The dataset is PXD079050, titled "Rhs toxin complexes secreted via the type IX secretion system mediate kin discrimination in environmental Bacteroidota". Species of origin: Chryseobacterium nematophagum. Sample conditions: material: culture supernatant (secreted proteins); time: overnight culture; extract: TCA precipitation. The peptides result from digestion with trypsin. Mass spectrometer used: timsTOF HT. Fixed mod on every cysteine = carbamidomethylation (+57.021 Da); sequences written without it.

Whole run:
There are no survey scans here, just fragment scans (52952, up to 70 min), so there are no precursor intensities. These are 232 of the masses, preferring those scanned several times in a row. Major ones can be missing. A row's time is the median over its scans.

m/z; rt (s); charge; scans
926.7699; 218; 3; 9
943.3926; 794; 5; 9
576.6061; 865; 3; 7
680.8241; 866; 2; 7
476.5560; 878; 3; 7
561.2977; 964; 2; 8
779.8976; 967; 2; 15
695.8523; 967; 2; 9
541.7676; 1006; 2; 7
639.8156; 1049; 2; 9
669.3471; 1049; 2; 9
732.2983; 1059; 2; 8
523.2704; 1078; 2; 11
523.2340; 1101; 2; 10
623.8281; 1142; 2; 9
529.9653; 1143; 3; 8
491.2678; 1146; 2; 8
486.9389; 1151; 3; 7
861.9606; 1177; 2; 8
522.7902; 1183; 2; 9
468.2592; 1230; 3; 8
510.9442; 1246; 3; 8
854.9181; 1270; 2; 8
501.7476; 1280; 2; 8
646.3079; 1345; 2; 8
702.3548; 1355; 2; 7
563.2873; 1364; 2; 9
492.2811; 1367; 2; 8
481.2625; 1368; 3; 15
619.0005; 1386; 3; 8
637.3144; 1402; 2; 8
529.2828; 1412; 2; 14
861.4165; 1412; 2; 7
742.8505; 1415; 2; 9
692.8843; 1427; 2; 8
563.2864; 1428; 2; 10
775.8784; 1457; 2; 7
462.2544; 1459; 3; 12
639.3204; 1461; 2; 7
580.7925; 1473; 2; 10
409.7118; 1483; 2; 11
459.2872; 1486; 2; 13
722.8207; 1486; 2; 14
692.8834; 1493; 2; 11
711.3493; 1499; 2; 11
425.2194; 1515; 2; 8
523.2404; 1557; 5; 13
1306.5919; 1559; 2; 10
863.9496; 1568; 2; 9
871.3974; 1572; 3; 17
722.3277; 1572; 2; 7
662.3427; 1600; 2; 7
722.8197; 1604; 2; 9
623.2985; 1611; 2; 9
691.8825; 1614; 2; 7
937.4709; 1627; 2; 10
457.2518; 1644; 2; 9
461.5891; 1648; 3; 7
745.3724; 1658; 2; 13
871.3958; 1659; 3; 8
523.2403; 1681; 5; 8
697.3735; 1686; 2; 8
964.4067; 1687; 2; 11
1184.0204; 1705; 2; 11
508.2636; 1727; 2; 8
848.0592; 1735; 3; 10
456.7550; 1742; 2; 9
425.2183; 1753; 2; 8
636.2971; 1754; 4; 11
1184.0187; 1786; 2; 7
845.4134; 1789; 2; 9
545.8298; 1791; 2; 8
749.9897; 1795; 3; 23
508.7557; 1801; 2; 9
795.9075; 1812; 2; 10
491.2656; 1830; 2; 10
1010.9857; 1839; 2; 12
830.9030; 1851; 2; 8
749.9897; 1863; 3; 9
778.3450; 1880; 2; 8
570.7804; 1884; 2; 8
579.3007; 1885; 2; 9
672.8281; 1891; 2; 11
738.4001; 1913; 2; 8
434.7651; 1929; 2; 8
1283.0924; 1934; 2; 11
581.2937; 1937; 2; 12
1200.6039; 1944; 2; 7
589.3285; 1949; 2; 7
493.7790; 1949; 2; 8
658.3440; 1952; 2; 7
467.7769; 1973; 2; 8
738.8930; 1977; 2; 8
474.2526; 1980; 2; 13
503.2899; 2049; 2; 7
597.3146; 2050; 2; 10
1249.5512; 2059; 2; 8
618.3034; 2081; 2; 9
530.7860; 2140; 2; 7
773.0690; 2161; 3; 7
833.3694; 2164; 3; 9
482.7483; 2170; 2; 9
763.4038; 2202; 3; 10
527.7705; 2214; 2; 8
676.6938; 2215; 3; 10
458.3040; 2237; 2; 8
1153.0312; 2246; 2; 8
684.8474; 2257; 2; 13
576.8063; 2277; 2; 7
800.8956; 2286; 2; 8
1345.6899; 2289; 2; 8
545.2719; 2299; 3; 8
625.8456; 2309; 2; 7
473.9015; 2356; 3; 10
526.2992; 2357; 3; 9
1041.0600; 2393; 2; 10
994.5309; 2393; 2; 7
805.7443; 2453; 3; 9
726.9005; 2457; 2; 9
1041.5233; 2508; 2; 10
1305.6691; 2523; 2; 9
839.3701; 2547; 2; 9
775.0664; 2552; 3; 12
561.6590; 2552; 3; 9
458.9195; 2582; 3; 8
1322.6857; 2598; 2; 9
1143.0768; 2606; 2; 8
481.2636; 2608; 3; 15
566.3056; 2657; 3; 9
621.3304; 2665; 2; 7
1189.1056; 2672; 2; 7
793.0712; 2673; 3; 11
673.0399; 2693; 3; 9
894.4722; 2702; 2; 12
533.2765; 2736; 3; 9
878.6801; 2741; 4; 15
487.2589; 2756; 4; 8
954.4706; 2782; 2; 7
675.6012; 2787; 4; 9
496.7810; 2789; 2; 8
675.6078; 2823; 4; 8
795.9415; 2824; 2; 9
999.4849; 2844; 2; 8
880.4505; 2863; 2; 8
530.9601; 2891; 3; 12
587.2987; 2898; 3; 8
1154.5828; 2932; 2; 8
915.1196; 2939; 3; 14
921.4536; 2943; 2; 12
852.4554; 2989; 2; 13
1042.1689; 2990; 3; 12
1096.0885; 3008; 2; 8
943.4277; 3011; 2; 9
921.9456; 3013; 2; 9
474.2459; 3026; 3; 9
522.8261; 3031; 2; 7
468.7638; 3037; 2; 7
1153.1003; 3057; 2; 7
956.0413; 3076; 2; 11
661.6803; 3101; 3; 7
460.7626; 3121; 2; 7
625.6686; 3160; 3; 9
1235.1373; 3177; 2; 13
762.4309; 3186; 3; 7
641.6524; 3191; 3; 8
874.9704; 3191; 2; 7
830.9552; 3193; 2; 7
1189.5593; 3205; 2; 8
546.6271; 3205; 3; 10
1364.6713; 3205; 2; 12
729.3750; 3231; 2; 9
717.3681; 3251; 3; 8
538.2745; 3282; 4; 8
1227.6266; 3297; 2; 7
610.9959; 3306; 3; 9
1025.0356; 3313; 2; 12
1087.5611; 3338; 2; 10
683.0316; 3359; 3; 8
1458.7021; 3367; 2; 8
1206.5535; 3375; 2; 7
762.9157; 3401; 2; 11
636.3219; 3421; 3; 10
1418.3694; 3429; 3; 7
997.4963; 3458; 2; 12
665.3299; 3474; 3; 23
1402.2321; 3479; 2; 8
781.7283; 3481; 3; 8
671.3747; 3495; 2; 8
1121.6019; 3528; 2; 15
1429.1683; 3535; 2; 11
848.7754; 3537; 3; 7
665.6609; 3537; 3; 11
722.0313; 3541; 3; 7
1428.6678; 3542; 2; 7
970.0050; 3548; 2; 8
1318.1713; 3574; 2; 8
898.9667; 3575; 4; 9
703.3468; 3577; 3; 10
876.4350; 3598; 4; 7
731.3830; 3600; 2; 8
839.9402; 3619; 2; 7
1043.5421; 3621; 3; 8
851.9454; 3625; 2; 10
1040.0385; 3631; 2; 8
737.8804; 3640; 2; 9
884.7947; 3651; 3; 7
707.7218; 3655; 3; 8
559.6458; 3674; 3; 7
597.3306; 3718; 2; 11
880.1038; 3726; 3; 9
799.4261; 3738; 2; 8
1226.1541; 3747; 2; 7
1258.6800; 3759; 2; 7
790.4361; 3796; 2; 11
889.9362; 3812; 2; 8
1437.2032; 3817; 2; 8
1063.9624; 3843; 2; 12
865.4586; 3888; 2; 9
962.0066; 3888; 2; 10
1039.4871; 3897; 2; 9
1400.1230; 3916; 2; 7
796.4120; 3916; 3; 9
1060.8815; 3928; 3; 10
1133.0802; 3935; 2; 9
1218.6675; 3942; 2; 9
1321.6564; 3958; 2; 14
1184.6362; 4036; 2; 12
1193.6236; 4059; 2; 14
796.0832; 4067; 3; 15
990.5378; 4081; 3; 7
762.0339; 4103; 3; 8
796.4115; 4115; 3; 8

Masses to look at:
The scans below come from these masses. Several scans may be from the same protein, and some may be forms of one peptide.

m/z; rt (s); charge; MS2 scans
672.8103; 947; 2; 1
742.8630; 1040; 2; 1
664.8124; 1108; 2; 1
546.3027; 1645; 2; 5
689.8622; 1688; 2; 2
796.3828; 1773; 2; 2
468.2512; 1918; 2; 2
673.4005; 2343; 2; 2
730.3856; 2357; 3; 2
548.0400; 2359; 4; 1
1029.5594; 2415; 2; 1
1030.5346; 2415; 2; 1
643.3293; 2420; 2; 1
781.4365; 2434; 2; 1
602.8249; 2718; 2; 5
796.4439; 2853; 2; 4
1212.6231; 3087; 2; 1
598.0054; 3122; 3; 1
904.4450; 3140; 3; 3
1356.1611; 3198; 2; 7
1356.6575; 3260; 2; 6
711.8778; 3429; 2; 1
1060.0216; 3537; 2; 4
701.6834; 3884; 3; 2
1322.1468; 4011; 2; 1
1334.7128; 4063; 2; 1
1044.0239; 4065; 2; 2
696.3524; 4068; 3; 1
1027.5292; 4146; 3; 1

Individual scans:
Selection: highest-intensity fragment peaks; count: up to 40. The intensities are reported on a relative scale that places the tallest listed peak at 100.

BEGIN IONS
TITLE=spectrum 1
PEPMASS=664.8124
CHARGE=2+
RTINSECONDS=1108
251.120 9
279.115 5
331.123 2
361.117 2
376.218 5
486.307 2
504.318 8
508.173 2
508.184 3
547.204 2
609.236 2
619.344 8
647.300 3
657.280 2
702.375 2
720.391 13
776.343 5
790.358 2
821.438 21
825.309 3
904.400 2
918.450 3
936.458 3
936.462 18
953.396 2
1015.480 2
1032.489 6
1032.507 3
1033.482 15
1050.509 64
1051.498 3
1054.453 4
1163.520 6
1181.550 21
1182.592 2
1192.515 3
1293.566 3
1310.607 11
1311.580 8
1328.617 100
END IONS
Identified fragments:
ion	m/z
y3	376.218
y4	504.318
y5	619.344
y6	720.391
y7	821.438
y8	936.462
y9	1050.509
y10	1181.550
b2	279.115
b4	508.184
b5	609.236
b7	825.309
b8	953.396
b9	1054.453
y4-H2O	486.307
y6-H2O	702.375
y8-H2O	918.450
y9-H2O	1032.489
y9-NH3	1033.482
a2	251.120
precursor	1328.617
internal NDT	331.123
internal MND	361.117
Candidate: FMNDTTDKTQK
Estimated confidence: high, 99%
Source protein: Uncharacterized protein (D1632_12115, A0A3M7L8M7)

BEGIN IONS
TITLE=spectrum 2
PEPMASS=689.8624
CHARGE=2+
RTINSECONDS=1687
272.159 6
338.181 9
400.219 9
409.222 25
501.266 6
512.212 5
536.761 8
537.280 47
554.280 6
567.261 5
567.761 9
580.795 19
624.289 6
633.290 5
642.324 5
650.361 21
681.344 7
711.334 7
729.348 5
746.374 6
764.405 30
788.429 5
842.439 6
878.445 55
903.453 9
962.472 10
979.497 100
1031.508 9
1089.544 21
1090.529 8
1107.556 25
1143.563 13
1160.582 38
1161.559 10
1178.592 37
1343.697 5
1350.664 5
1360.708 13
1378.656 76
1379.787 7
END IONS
Identified fragments:
ion	m/z
y2	338.181
y3	409.222
y4	537.280
y5	650.361
y6	764.405
y7	878.445
y8	979.497
y9	1107.556
y9++	554.280
y10	1178.592
b3	272.159
b4	400.219
b5	501.266
b7	729.348
b8	842.439
y8-NH3	962.472
y9-H2O	1089.544
y9-NH3	1090.529
y10-H2O	1160.582
y10-NH3	1161.559
y10-H2O++	580.795
b7-H2O	711.334
precursor-NH3++	681.344
Candidate: SLAQTNNIQAYR
Estimated confidence: high, 99%
Source protein: Uncharacterized protein (D1632_05015, A0A3M7LFK6)

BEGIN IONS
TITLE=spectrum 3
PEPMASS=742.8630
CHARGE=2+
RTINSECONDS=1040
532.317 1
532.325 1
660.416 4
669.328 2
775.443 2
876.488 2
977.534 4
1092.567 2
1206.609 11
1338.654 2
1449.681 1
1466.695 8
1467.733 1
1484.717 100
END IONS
Compared with scan 1, the neutral mass is about 156.10 Da heavier. Shifted by that mass: scan 1's y3 to 532.317 (y4 here), y4 to 660.416 (y5 here), y5 to 775.443 (y6 here), y6 to 876.488 (y7 here), y7 to 977.534 (y8 here).
Identified fragments:
ion	m/z
y4	532.317
y5	660.416
y6	775.443
y7	876.488
y8	977.534
y9	1092.567
y10	1206.609
y11++	669.328
precursor	1484.717
Candidate: FMNDTTDKTQKR
Estimated confidence: high, 99%
Source protein: Uncharacterized protein (D1632_12115, A0A3M7L8M7)

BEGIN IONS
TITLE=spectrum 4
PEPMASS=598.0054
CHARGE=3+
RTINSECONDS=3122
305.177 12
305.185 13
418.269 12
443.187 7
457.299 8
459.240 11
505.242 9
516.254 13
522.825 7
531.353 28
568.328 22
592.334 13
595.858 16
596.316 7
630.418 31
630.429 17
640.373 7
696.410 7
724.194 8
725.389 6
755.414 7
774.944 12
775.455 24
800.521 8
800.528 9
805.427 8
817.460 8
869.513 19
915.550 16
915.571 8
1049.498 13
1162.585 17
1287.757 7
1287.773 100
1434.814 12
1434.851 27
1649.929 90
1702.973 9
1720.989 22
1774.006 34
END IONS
Identified fragments:
ion	m/z
y3	305.185
y4	418.269
y5	531.353
y6	630.418
y8	800.521
y9	915.550
y11++	595.858
y12	1287.773
y13	1434.851
y14++	774.944
y15	1649.929
y16	1720.989
b5	505.242
b10	1049.498
b11	1162.585
y16-H2O	1702.973
b10-H2O++	516.254
precursor-NH3+++	592.334
Candidate: AATNFPFKDGIVLITGK
Estimated confidence: high, 99%
Source protein: Gliding motility-associated C-terminal domain-containing protein (D1632_13400, A0A3M7L9A1)

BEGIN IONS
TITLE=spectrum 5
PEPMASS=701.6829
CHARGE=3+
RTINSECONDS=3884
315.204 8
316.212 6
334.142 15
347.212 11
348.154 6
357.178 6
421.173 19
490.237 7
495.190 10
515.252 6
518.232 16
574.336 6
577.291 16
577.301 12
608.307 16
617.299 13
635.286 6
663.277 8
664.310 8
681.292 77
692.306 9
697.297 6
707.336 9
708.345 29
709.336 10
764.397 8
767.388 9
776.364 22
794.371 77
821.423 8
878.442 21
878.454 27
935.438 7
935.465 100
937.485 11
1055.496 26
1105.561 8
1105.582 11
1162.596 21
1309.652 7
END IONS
Identified fragments:
ion	m/z
y3	315.204
y5	577.301
y6	708.345
y7	821.423
y8	878.442
y9	935.465
y11	1105.561
y12	1162.596
y13	1309.652
b3	334.142
b4	421.173
b5	518.232
b6	681.292
b7	794.371
b10	1055.496
b4-CH4SO	357.178
b6-H2O	663.277
b7-H2O	776.364
internal SPY	348.154
Candidate: SM(+15.99)VSPYIFGGIGGLMFDAPK
Estimated confidence: high, 99%
Source protein: DUF6089 domain-containing protein (D1632_00630, A0A3M7LG67)

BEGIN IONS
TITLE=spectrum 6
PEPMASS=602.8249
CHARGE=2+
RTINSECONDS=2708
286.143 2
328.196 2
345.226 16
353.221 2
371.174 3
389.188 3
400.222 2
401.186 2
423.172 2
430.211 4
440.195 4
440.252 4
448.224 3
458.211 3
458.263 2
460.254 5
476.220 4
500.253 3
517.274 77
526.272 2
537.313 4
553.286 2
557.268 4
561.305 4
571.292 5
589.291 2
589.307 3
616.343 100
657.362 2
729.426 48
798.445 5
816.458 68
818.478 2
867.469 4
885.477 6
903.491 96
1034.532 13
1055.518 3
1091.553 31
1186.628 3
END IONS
Identified fragments:
ion	m/z
y3	345.226
y4	460.254
y5	517.274
y6	616.343
y7	729.426
y8	816.458
y9	903.491
y10	1034.532
y11	1091.553
b4	389.188
b5	476.220
b6	589.307
y3-NH3	328.196
y8-H2O	798.445
y8-NH3++	400.222
y9-H2O	885.477
b4-H2O	371.174
b5-H2O	458.211
b6-H2O	571.292
a5	448.224
a6	561.305
Candidate: LGMSSLVGDIGR
Estimated confidence: high, 99%
Source protein: DUF6089 domain-containing protein (D1632_00630, A0A3M7LG67)

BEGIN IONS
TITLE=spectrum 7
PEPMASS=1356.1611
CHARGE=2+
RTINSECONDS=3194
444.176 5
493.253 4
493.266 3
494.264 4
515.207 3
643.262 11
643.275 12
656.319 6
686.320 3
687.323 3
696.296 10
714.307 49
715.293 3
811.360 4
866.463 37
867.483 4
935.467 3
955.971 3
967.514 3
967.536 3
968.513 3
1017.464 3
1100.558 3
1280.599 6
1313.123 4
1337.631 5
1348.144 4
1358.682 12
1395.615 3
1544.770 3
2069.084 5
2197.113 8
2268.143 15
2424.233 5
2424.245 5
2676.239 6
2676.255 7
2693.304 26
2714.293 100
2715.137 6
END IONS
Identified fragments:
ion	m/z
y5	493.266
y6	656.319
y8	866.463
y9	967.514
y14	1544.770
y19	2069.084
y20	2197.113
y21	2268.143
y23	2424.233
b5	444.176
b6	515.207
b7	643.275
b8	714.307
b9	811.360
b13	1280.599
b14	1395.615
b8-H2O	696.296
y9 isotope	968.513
Candidate: DGDGVAQAPINELDFTTTPIYSTGTK
Estimated confidence: high, 99%
Source protein: DUF6089 domain-containing protein (D1632_00630, A0A3M7LG67)

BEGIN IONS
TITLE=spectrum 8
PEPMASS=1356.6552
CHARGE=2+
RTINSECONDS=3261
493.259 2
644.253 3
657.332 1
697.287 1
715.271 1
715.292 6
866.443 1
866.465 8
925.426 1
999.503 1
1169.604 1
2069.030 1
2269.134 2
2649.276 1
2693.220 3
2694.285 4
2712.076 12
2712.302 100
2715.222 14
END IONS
Against scan 7, the neutral mass is about 0.99 Da heavier. Recurring here: that scan's y5 and y8. Moved by the same mass: scan 7's b7 to 644.253, b8 to 715.292, y21 to 2269.134.
Identified fragments:
ion	m/z
y5	493.259
y8	866.465
y11	1169.604
y18++	999.503
y19	2069.030
y21	2269.134
b7	644.253
b8	715.292
b10	925.426
b8-H2O	697.287
precursor	2712.302
Candidate: DGDGVAQ(+0.98)APINELDFTTTPIYSTGTK
Estimated confidence: fairly high, 85%
Source protein: DUF6089 domain-containing protein (D1632_00630, A0A3M7LG67)

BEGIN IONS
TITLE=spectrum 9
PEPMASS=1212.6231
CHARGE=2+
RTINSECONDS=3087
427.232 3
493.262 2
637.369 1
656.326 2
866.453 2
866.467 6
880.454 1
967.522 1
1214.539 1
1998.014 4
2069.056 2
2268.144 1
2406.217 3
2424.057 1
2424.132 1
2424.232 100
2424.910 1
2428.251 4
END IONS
Compared with scan 7, this peptide measures about 287.08 Da lighter. Recurring here: that scan's y5, y6, y8, y9, y19 and y21. Shifted by that mass: that scan's b8 to 427.232 (b5 here).
Identified fragments:
ion	m/z
y5	493.262
y6	656.326
y8	866.467
y9	967.522
y18	1998.014
y19	2069.056
y21	2268.144
b5	427.232
b7	637.369
b9	880.454
precursor	2424.232
Candidate: GVAQAPINELDFTTTPIYSTGTK
Estimated confidence: fairly high, 90%
Source protein: DUF6089 domain-containing protein (D1632_00630, A0A3M7LG67)

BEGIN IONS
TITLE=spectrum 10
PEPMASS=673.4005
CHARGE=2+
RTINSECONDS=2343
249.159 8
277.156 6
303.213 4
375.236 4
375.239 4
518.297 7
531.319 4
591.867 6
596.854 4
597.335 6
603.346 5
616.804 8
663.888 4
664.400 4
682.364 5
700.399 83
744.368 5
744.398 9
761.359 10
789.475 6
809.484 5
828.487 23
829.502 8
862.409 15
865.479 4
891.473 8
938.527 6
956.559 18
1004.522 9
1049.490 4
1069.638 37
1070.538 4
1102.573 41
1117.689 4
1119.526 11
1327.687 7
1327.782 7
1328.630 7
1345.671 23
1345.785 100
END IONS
Identified fragments:
ion	m/z
y3	375.236
y5	603.346
y6	700.399
y7	828.487
y8	956.559
y9	1069.638
y10++	591.867
b2	277.156
b4	518.297
a2	249.159
precursor-H2O++	664.400
precursor	1345.785
Candidate: YILQKPLDLSR
Estimated confidence: high, 99%
Source protein: DUF6089 domain-containing protein (D1632_00630, A0A3M7LG67)

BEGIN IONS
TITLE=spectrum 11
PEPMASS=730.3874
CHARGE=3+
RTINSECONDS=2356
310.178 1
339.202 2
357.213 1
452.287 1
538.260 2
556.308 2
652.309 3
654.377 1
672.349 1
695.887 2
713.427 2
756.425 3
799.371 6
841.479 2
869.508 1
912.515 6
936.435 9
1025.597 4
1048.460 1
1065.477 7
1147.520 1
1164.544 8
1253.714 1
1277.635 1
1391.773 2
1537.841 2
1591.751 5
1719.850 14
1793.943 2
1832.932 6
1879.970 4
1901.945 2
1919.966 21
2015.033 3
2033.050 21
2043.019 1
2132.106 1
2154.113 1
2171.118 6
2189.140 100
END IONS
Identified fragments:
ion	m/z
y2	310.178
y4	538.260
y5	652.309
y6	799.371
y7	936.435
y8	1065.477
y9	1164.544
y10	1277.635
y13	1591.751
y14	1719.850
y15	1832.932
y16	1919.966
y17	2033.050
y18	2132.106
b4	357.213
b7	713.427
b8	841.479
b9	912.515
b10	1025.597
b12	1253.714
b13++	695.887
b14	1537.841
b17	1879.970
b18	2043.019
y8-NH3	1048.460
y9-NH3	1147.520
y16-H2O	1901.945
y17-H2O	2015.033
b4-H2O	339.202
b5-H2O	452.287
precursor	2189.140
Candidate: GVLSIKDQAIVEHFNNNYK
Estimated confidence: high, 99%
Source protein: Uncharacterized protein (D1632_12115, A0A3M7L8M7)

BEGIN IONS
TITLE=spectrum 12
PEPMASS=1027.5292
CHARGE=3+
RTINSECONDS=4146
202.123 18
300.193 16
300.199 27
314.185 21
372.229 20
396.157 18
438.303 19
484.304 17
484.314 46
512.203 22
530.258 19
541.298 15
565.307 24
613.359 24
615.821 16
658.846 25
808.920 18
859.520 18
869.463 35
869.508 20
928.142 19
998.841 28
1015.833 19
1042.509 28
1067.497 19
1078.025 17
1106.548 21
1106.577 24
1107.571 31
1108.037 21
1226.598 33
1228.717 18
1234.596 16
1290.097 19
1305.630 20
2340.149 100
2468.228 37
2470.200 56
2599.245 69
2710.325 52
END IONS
Identified fragments:
ion	m/z
y11++	658.846
y18++	1042.509
y19++	1078.025
y20++	1106.548
y21	2340.149
y22	2468.228
y22++	1234.596
y24	2710.325
b3	300.193
b5	484.314
b6	613.359
b8	869.463
Candidate: SIVALEQQGASSFFGELSFDIHDLLQTK
Estimated confidence: fairly high, 90%
Source protein: DUF853 family protein (D1632_01370, A0A3M7LGJ4)

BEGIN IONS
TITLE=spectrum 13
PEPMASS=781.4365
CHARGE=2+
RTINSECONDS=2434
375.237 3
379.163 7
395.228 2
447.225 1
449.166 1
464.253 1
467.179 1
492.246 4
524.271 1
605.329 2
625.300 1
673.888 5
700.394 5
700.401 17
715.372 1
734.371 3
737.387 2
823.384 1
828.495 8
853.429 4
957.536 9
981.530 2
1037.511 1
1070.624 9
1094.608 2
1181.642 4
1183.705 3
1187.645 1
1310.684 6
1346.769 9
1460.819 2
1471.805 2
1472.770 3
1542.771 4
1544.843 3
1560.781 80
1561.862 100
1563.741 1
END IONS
Relative to scan 10, the neutral mass is about 216.07 Da heavier. The peaks in common include scan 10's y3, y6 and y7. Shifted by that mass: that scan's b4 to 734.371 (b6 here).
Identified fragments:
ion	m/z
y3	375.237
y6	700.401
y7	828.495
y8	957.536
y9	1070.624
y10	1183.705
y11	1346.769
y11++	673.888
y12	1460.819
b3	379.163
b4	492.246
b5	605.329
b6	734.371
b10	1187.645
a4	464.253
precursor	1561.862
Candidate: TNYILQ(+0.98)KPLDLSR
Estimated confidence: high, 99%
Source protein: DUF6089 domain-containing protein (D1632_00630, A0A3M7LG67)

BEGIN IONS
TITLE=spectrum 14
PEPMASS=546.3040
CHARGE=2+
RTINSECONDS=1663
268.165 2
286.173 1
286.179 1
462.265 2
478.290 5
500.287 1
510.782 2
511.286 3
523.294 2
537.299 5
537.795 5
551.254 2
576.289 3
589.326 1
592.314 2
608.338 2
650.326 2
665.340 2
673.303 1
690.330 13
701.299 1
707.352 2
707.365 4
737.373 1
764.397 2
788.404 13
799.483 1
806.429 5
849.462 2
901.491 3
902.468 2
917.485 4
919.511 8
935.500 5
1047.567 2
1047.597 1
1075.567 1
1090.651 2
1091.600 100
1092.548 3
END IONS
Identified fragments:
ion	m/z
y3	478.290
y6	806.429
y7	919.511
y8++	510.782
b3	286.179
b8	917.485
y4-NH3	576.289
y5-NH3	690.330
b3-H2O	268.165
precursor-H2O++	537.299
precursor	1091.600
y8++ isotope	511.286
Candidate: ATLVNDFRR
Estimated confidence: high, 99%
Source protein: DUF6089 domain-containing protein (D1632_00630, A0A3M7LG67)

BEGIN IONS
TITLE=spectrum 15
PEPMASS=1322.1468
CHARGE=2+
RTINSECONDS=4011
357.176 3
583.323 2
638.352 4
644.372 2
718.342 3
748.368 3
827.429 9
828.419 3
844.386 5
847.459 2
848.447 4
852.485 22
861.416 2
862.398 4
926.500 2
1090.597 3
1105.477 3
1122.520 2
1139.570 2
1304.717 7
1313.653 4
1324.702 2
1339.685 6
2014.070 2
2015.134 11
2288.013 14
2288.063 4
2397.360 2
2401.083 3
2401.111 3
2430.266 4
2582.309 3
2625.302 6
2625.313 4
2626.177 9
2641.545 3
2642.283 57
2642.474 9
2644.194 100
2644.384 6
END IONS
Identified fragments:
ion	m/z
y6	644.372
y8	848.447
y10	1090.597
y12	1304.717
b8	861.416
b10	1122.520
b8-NH3	844.386
b10-NH3	1105.477
Candidate: ATFDVNNVNFTDLTELGFLDTPAK selected as M+1
Estimated confidence: low, 40%
Close rivals: ATFDVNNVN(+0.98)FTDLTELGFLDTPAK, very low, 15%; ATFDVN(+0.98)NVNFTDLTELGFLDTPAK, very low, 10%; ATFDVNN(+0.98)VNFTDLTELGFLDTPAK, very low, 10%
Source protein: Uncharacterized protein (D1632_12115, A0A3M7L8M7), if the peptide is right

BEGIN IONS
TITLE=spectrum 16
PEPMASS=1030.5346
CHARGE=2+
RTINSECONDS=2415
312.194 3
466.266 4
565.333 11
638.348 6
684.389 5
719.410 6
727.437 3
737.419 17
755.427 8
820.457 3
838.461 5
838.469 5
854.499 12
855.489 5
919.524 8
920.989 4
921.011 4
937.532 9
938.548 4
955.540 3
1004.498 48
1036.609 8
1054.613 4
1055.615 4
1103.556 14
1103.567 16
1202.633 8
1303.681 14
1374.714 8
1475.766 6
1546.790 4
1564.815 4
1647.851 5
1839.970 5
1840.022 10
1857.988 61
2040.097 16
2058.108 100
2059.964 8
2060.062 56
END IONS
Identified fragments:
ion	m/z
b7	684.389
b8	755.427
b10	955.540
b11	1054.613
b6-H2O	565.333
b8-H2O	737.419
b9-H2O	838.469
b10-H2O	937.532
b11-H2O	1036.609
a8	727.437
precursor	2060.062
b11 isotope	1055.615
Candidate: TVPLTATATVVPGQ(+0.98)Q(+0.98)YHFK
Estimated confidence: very low, 20%
Close rivals: TVPLTATATVVPGQQ(+0.98)YHFK selected as M+1, very low, 15%; TVPLTATATVVPGQ(+0.98)QYHFK selected as M+1, very low, 15%
A deamidated peptide is hard to tell from a heavier isotope of the unmodified one.
Source protein: Gliding motility-associated C-terminal domain-containing protein (D1632_13400, A0A3M7L9A1), if the peptide is right

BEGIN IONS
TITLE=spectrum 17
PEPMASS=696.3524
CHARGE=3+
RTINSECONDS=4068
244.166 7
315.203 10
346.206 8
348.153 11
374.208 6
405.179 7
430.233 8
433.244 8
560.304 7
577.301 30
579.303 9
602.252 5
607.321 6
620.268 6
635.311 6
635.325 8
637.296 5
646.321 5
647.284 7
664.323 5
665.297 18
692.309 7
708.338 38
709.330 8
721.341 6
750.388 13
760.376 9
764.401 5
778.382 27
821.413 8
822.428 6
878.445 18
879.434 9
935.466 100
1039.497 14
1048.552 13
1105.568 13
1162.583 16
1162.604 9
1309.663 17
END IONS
Against scan 5, this peptide measures about 15.99 Da lighter. The peaks in common include scan 5's y5, y6, y7, y8, y9, y11, y12 and y13. Moved by the same mass: scan 5's b4 to 405.179, b6 to 665.297, b7 to 778.382, b10 to 1039.497.
Identified fragments:
ion	m/z
y2	244.166
y3	315.203
y4	430.233
y5	577.301
y6	708.338
y7	821.413
y8	878.445
y9	935.466
y10	1048.552
y11	1105.568
y12	1162.583
y13	1309.663
b4	405.179
b6	665.297
b7	778.382
b10	1039.497
y13-H2O++	646.321
b6-H2O	647.284
b7-H2O	760.376
a7	750.388
internal SPY	348.153
internal PYI	374.208
Candidate: SMVSPYIFGGIGGLMFDAPK
Estimated confidence: high, 99%
Source protein: DUF6089 domain-containing protein (D1632_00630, A0A3M7LG67)

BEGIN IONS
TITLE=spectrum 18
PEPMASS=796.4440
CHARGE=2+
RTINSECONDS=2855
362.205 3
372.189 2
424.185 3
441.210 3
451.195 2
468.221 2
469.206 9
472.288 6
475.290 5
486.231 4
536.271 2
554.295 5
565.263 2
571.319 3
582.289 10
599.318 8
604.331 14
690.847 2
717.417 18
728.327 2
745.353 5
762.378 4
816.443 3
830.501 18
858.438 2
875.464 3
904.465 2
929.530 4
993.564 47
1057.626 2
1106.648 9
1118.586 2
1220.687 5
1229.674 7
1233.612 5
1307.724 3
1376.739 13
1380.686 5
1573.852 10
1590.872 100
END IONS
Identified fragments:
ion	m/z
y3	362.205
y4	475.290
y5	604.331
y6	717.417
y7	830.501
y8	993.564
y9	1106.648
y10	1220.687
y11	1307.724
b4	372.189
b5	486.231
b6	599.318
b7	762.378
b8	875.464
b5-H2O	468.221
b5-NH3	469.206
b6-NH3	582.289
b7-NH3	745.353
b8-NH3	858.438
a6	571.319
Candidate: LGNSNIYIIELTNK
Estimated confidence: high, 99%
Source protein: Uncharacterized protein (D1632_12115, A0A3M7L8M7)

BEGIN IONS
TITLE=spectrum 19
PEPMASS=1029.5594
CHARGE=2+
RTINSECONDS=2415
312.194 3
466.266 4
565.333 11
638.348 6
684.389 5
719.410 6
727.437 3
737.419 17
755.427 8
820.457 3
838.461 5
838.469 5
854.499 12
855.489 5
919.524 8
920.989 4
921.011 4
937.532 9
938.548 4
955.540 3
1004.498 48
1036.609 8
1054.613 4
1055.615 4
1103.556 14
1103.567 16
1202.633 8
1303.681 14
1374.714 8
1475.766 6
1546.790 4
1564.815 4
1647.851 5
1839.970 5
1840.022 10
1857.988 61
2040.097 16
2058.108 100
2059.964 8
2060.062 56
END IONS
Identified fragments:
ion	m/z
y8	1004.498
y9	1103.567
y10	1202.633
y11	1303.681
y12	1374.714
y13	1475.766
y14	1546.790
y15	1647.851
y17	1857.988
b7	684.389
b8	755.427
b10	955.540
b11	1054.613
y17-H2O	1839.970
y17-NH3++	920.989
b6-H2O	565.333
b8-H2O	737.419
b9-H2O	838.469
b10-H2O	937.532
b11-H2O	1036.609
a8	727.437
precursor	2058.108
internal PLT	312.194
b11 isotope	1055.615
Candidate: TVPLTATATVVPGQQYHFK
Estimated confidence: high, 99%
Source protein: Gliding motility-associated C-terminal domain-containing protein (D1632_13400, A0A3M7L9A1)

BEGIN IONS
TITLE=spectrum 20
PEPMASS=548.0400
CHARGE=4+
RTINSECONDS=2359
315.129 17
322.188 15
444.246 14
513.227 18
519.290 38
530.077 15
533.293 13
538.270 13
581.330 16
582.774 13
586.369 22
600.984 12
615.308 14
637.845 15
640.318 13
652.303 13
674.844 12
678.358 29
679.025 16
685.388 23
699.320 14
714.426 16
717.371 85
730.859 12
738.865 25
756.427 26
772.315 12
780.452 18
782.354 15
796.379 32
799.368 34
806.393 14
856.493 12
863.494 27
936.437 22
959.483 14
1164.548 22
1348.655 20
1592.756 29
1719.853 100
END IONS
Same neutral mass as scan 11, in a different charge state and at about the same time. Shared peaks include scan 11's y4, y5, y6, y7, y9 and y14.
Identified fragments:
ion	m/z
y4	538.270
y5	652.303
y6	799.368
y7	936.437
y9	1164.548
y9++	582.774
y11	1348.655
y11++	674.844
y12++	738.865
y13++	796.379
y14	1719.853
y17+++	678.358
y6-NH3	782.354
internal DQA	315.129
internal SIKD	444.246
Candidate: GVLSIKDQAIVEHFNNNYK
Estimated confidence: high, 99%
Source protein: Uncharacterized protein (D1632_12115, A0A3M7L8M7)

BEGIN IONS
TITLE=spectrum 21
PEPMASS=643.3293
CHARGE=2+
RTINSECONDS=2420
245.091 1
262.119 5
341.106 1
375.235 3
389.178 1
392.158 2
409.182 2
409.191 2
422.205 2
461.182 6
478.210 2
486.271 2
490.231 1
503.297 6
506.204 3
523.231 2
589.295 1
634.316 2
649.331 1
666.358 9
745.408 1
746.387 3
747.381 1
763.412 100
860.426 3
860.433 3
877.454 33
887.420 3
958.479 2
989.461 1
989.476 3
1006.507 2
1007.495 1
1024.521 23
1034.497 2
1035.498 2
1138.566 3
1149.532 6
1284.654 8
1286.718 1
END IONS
Identified fragments:
ion	m/z
y3	375.235
y4	503.297
y5	666.358
y6	763.412
y7	877.454
y8	1024.521
y9	1138.566
b2	262.119
b3	409.191
b4	523.231
y4-NH3	486.271
y5-NH3	649.331
y6-NH3	746.387
y7-NH3	860.426
y8-H2O	1006.507
y8-NH3	1007.495
b2-NH3	245.091
b3-NH3	392.158
b4-NH3	506.204
precursor-H2O++	634.316
internal PYQT	490.231
internal PYQTV	589.295
Candidate: FNFNPYQTVR
Estimated confidence: fairly high, 90%
Source protein: DUF6089 domain-containing protein (D1632_00630, A0A3M7LG67)

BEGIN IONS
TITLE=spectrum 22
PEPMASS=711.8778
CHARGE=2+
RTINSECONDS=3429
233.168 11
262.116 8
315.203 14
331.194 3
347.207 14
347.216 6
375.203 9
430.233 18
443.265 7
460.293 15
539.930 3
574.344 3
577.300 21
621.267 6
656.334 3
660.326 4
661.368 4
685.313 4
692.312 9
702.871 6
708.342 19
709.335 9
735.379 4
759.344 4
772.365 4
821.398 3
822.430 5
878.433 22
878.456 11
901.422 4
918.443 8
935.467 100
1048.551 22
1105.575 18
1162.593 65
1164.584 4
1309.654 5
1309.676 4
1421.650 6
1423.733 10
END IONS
Relative to scan 17, the neutral mass is about 664.29 Da lighter. Recurring here: that scan's y4, y5, y6, y9, y10, y11, y12 and y13. Shifted by that mass: scan 17's b10 to 375.203 (b4 here).
Identified fragments:
ion	m/z
y3	315.203
y4	430.233
y5	577.300
y6	708.342
y9	935.467
y10	1048.551
y11	1105.575
y12	1162.593
y13	1309.654
b4	375.203
y9-NH3	918.443
a2	233.168
a4	347.207
precursor-H2O++	702.871
Candidate: IFGGIGGLMFDAPK
Estimated confidence: high, 99%
Source protein: DUF6089 domain-containing protein (D1632_00630, A0A3M7LG67)

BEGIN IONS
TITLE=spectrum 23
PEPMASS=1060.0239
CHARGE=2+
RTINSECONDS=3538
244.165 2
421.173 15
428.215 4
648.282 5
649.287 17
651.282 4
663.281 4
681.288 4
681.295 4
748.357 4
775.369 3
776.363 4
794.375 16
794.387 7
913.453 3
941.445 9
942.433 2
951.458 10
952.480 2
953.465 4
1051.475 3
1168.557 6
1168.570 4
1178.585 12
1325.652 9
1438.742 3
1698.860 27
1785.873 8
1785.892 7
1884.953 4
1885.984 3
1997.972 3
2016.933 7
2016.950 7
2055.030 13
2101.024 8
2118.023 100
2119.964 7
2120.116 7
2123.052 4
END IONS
Compared with scan 5, this peptide measures about 16.01 Da heavier. Shared peaks include scan 5's b4, b6 and b7. Moved by the same mass: scan 5's y9 to 951.458, y12 to 1178.585, y13 to 1325.652.
Identified fragments:
ion	m/z
y2	244.165
y9	951.458
y12	1178.585
y13	1325.652
y14	1438.742
y16	1698.860
y17	1785.892
y18	1884.953
b4	421.173
b6	681.288
b7	794.375
b8	941.445
b11	1168.570
b6-H2O	663.281
b7-H2O	776.363
a8	913.453
Candidate: SM(+15.99)VSPYIFGGIGGLM(+15.99)FDAPK
Estimated confidence: fairly high, 90%
Source protein: DUF6089 domain-containing protein (D1632_00630, A0A3M7LG67)

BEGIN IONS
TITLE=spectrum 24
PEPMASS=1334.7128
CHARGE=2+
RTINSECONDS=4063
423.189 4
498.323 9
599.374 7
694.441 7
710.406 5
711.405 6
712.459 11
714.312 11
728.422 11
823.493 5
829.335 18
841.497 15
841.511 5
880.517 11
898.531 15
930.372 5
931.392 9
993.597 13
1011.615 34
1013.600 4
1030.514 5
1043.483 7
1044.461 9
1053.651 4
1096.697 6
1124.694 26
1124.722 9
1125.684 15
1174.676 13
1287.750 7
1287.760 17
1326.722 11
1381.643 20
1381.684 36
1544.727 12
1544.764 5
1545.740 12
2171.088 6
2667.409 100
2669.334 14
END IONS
Identified fragments:
ion	m/z
y3	423.189
y5	714.312
y6	829.335
y7	930.372
y8	1043.483
y11	1381.684
y12	1544.727
y18	2171.088
b5	498.323
b7	712.459
b8	841.497
b9	898.531
b10	1011.615
b11	1124.694
b12	1287.760
b7-H2O	694.441
b8-H2O	823.493
b9-H2O	880.517
b10-H2O	993.597
a11	1096.697
y12 isotope	1545.740
Candidate: IASLILTEGLIYPQLLTDYQM(+15.99)EK
Estimated confidence: high, 99%
Source protein: Uncharacterized protein (D1632_12115, A0A3M7L8M7)

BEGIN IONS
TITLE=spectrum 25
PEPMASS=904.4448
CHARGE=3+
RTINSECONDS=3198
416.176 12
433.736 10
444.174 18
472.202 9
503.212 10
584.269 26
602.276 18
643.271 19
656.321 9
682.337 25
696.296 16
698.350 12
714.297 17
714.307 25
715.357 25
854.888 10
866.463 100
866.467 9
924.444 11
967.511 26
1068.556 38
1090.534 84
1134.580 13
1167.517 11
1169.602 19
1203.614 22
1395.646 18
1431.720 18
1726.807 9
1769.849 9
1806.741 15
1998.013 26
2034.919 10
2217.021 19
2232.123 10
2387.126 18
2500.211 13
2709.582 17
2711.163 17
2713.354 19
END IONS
The same neutral mass as scan 7, in a different charge state and at about the same time. Recurring here: that scan's b5, b7, b8, y6, y8 and y9.
Identified fragments:
ion	m/z
y6	656.321
y8	866.463
y8++	433.736
y9	967.511
y10	1068.556
y11	1169.602
y13	1431.720
y18	1998.013
y21++	1134.580
b5	444.174
b7	643.271
b8	714.307
b10	924.444
b12	1167.517
b14	1395.646
y16-H2O	1769.849
y20-NH3++	1090.534
y23-H2O++	1203.614
b8-H2O	696.296
b17-H2O	1726.807
a5	416.176
internal NELD	472.202
Candidate: DGDGVAQAPINELDFTTTPIYSTGTK
Estimated confidence: fairly high, 90%
Source protein: DUF6089 domain-containing protein (D1632_00630, A0A3M7LG67)

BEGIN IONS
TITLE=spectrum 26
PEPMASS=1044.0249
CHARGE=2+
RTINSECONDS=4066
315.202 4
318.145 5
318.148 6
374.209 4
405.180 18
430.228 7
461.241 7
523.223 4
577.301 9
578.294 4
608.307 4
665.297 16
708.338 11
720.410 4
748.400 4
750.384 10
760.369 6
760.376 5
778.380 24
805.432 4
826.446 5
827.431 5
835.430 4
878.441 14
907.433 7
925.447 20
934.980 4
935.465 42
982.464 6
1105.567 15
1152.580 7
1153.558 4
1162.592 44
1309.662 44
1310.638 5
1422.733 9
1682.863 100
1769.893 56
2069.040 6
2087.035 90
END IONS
Same neutral mass as scan 17, at another charge and at about the same time. The peaks in common include scan 17's y4, y5, y6, y8, y9, y11, y12 and y13.
Identified fragments:
ion	m/z
y3	315.202
y4	430.228
y5	577.301
y6	708.338
y8	878.441
y9	935.465
y11	1105.567
y12	1162.592
y13	1309.662
y14	1422.733
y16	1682.863
y17	1769.893
y18++	934.980
b3	318.148
b4	405.180
b6	665.297
b7	778.380
b8	925.447
b9	982.464
b11	1152.580
b7-H2O	760.369
b8-H2O	907.433
a7	750.384
precursor	2087.035
internal PYI	374.209
internal SPYI	461.241
internal PYIFG	578.294
Candidate: SMVSPYIFGGIGGLMFDAPK
Estimated confidence: high, 99%
Source protein: DUF6089 domain-containing protein (D1632_00630, A0A3M7LG67)

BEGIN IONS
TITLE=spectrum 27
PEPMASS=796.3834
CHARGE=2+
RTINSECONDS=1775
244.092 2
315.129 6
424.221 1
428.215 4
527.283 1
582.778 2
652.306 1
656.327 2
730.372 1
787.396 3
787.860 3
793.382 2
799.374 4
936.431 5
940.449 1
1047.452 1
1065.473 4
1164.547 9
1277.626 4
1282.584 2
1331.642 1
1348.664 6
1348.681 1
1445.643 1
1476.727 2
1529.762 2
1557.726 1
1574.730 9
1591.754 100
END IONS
Relative to scan 20, the neutral mass is about 597.38 Da lighter. The peaks in common include scan 20's y5, y6, y7, y9, y9++ and y11.
Identified fragments:
ion	m/z
y3	424.221
y5	652.306
y6	799.374
y7	936.431
y8	1065.473
y9	1164.547
y9++	582.778
y10	1277.626
y11	1348.664
y12	1476.727
b2	244.092
b3	315.129
b4	428.215
b5	527.283
b6	656.327
b7	793.382
b8	940.449
b11	1282.584
b12	1445.643
y8-H2O	1047.452
y11-NH3	1331.642
precursor-NH3++	787.860
precursor	1591.754
Candidate: DQAIVEHFNNNYK
Estimated confidence: high, 99%
Source protein: Uncharacterized protein (D1632_12115, A0A3M7L8M7)

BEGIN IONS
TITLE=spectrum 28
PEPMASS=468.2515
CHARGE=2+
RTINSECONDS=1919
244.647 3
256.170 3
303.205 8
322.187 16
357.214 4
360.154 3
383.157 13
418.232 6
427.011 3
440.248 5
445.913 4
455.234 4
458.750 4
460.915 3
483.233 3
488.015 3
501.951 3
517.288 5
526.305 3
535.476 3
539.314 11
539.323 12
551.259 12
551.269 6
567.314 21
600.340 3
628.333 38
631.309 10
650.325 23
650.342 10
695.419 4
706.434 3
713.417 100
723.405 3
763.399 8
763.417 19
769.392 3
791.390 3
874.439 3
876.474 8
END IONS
Relative to scan 14, this peptide measures about 156.10 Da lighter. Shifted by that mass: that scan's y3 to 322.187 (y2 here), y6 to 650.325 (y5 here), y7 to 763.417 (y6 here).
Identified fragments:
ion	m/z
y2	322.187
y4	551.259
y5	650.325
y6	763.417
Candidate: ATLVNDFR
Estimated confidence: high, 99%
Source protein: DUF6089 domain-containing protein (D1632_00630, A0A3M7LG67)

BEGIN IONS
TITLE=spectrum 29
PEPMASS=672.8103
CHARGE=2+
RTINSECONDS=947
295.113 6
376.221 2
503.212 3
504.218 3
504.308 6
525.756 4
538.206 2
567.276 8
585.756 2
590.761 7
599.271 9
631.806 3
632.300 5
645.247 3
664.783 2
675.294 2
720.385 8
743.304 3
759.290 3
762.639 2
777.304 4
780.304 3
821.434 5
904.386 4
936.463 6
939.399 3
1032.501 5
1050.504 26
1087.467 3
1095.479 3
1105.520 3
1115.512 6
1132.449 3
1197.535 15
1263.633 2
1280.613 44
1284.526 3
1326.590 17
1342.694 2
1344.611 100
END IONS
Compared with scan 1, the neutral mass is about 16.00 Da heavier. Shared peaks include that scan's y3, y4, y6, y7, y8 and y9. Shifted by that mass: scan 1's b2 to 295.113, y10 to 1197.535.
Identified fragments:
ion	m/z
y3	376.221
y4	504.308
y6	720.385
y7	821.434
y8	936.463
y9	1050.504
y9++	525.756
y10	1197.535
y10++	599.271
b2	295.113
y9-H2O	1032.501
y10-CH4SO++	567.276
b7-CH4SO	777.304
precursor	1344.611
Candidate: FM(+15.99)NDTTDKTQK
Estimated confidence: high, 99%
Source protein: Uncharacterized protein (D1632_12115, A0A3M7L8M7)

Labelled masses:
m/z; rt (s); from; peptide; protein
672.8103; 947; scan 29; FM(+15.99)NDTTDKTQK; Uncharacterized protein (A0A3M7L8M7)
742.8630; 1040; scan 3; FMNDTTDKTQKR; Uncharacterized protein (A0A3M7L8M7)
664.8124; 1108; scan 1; FMNDTTDKTQK; Uncharacterized protein (A0A3M7L8M7)
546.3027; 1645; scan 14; ATLVNDFRR; DUF6089 domain-containing protein (A0A3M7LG67)
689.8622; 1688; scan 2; SLAQTNNIQAYR; Uncharacterized protein (A0A3M7LFK6)
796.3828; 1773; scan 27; DQAIVEHFNNNYK; Uncharacterized protein (A0A3M7L8M7)
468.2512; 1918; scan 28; ATLVNDFR; DUF6089 domain-containing protein (A0A3M7LG67)
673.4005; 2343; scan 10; YILQKPLDLSR; DUF6089 domain-containing protein (A0A3M7LG67)
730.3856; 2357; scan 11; GVLSIKDQAIVEHFNNNYK; Uncharacterized protein (A0A3M7L8M7)
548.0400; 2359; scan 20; GVLSIKDQAIVEHFNNNYK; Uncharacterized protein (A0A3M7L8M7)
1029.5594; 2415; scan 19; TVPLTATATVVPGQQYHFK; Gliding motility-associated C-terminal domain-containing protein (A0A3M7L9A1)
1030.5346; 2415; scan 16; TVPLTATATVVPGQ(+0.98)Q(+0.98)YHFK (only a guess); Gliding motility-associated C-terminal domain-containing protein (A0A3M7L9A1), if the peptide is right
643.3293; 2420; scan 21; FNFNPYQTVR; DUF6089 domain-containing protein (A0A3M7LG67)
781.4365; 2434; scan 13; TNYILQ(+0.98)KPLDLSR; DUF6089 domain-containing protein (A0A3M7LG67)
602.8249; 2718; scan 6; LGMSSLVGDIGR; DUF6089 domain-containing protein (A0A3M7LG67)
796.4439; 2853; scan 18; LGNSNIYIIELTNK; Uncharacterized protein (A0A3M7L8M7)
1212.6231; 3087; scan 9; GVAQAPINELDFTTTPIYSTGTK; DUF6089 domain-containing protein (A0A3M7LG67)
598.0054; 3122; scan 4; AATNFPFKDGIVLITGK; Gliding motility-associated C-terminal domain-containing protein (A0A3M7L9A1)
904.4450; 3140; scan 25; DGDGVAQAPINELDFTTTPIYSTGTK; DUF6089 domain-containing protein (A0A3M7LG67)
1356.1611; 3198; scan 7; DGDGVAQAPINELDFTTTPIYSTGTK; DUF6089 domain-containing protein (A0A3M7LG67)
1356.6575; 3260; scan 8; DGDGVAQ(+0.98)APINELDFTTTPIYSTGTK; DUF6089 domain-containing protein (A0A3M7LG67)
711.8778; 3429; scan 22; IFGGIGGLMFDAPK; DUF6089 domain-containing protein (A0A3M7LG67)
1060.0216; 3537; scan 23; SM(+15.99)VSPYIFGGIGGLM(+15.99)FDAPK; DUF6089 domain-containing protein (A0A3M7LG67)
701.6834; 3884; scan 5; SM(+15.99)VSPYIFGGIGGLMFDAPK; DUF6089 domain-containing protein (A0A3M7LG67)
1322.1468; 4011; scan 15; ATFDVNNVNFTDLTELGFLDTPAK selected as M+1 (only a guess); Uncharacterized protein (A0A3M7L8M7), if the peptide is right
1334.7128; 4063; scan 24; IASLILTEGLIYPQLLTDYQM(+15.99)EK; Uncharacterized protein (A0A3M7L8M7)
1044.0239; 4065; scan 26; SMVSPYIFGGIGGLMFDAPK; DUF6089 domain-containing protein (A0A3M7LG67)
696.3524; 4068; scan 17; SMVSPYIFGGIGGLMFDAPK; DUF6089 domain-containing protein (A0A3M7LG67)
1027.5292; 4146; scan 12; SIVALEQQGASSFFGELSFDIHDLLQTK; DUF853 family protein (A0A3M7LGJ4)

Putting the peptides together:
- Scans 1, 3, 11, 18, 20, 24, 27 and 29: 6 peptides of Uncharacterized protein (D1632_12115, A0A3M7L8M7). These scans cover residues 23-41, 74-108 and 154-167 of its 192 residues. Scan 15 may belong here too.
- Scans 4 and 19: 2 peptides of Gliding motility-associated C-terminal domain-containing protein (D1632_13400, A0A3M7L9A1). These scans cover residues 102-118 and 262-280 of its 789 residues. Scan 16 may belong here too.
- Scans 5, 6, 7, 8, 9, 10, 13, 14, 17, 21, 22, 23, 25, 26 and 28: 10 peptides of DUF6089 domain-containing protein (D1632_00630, A0A3M7LG67). These scans cover residues 30-54, 70-79 and 130-184 of its 297 residues.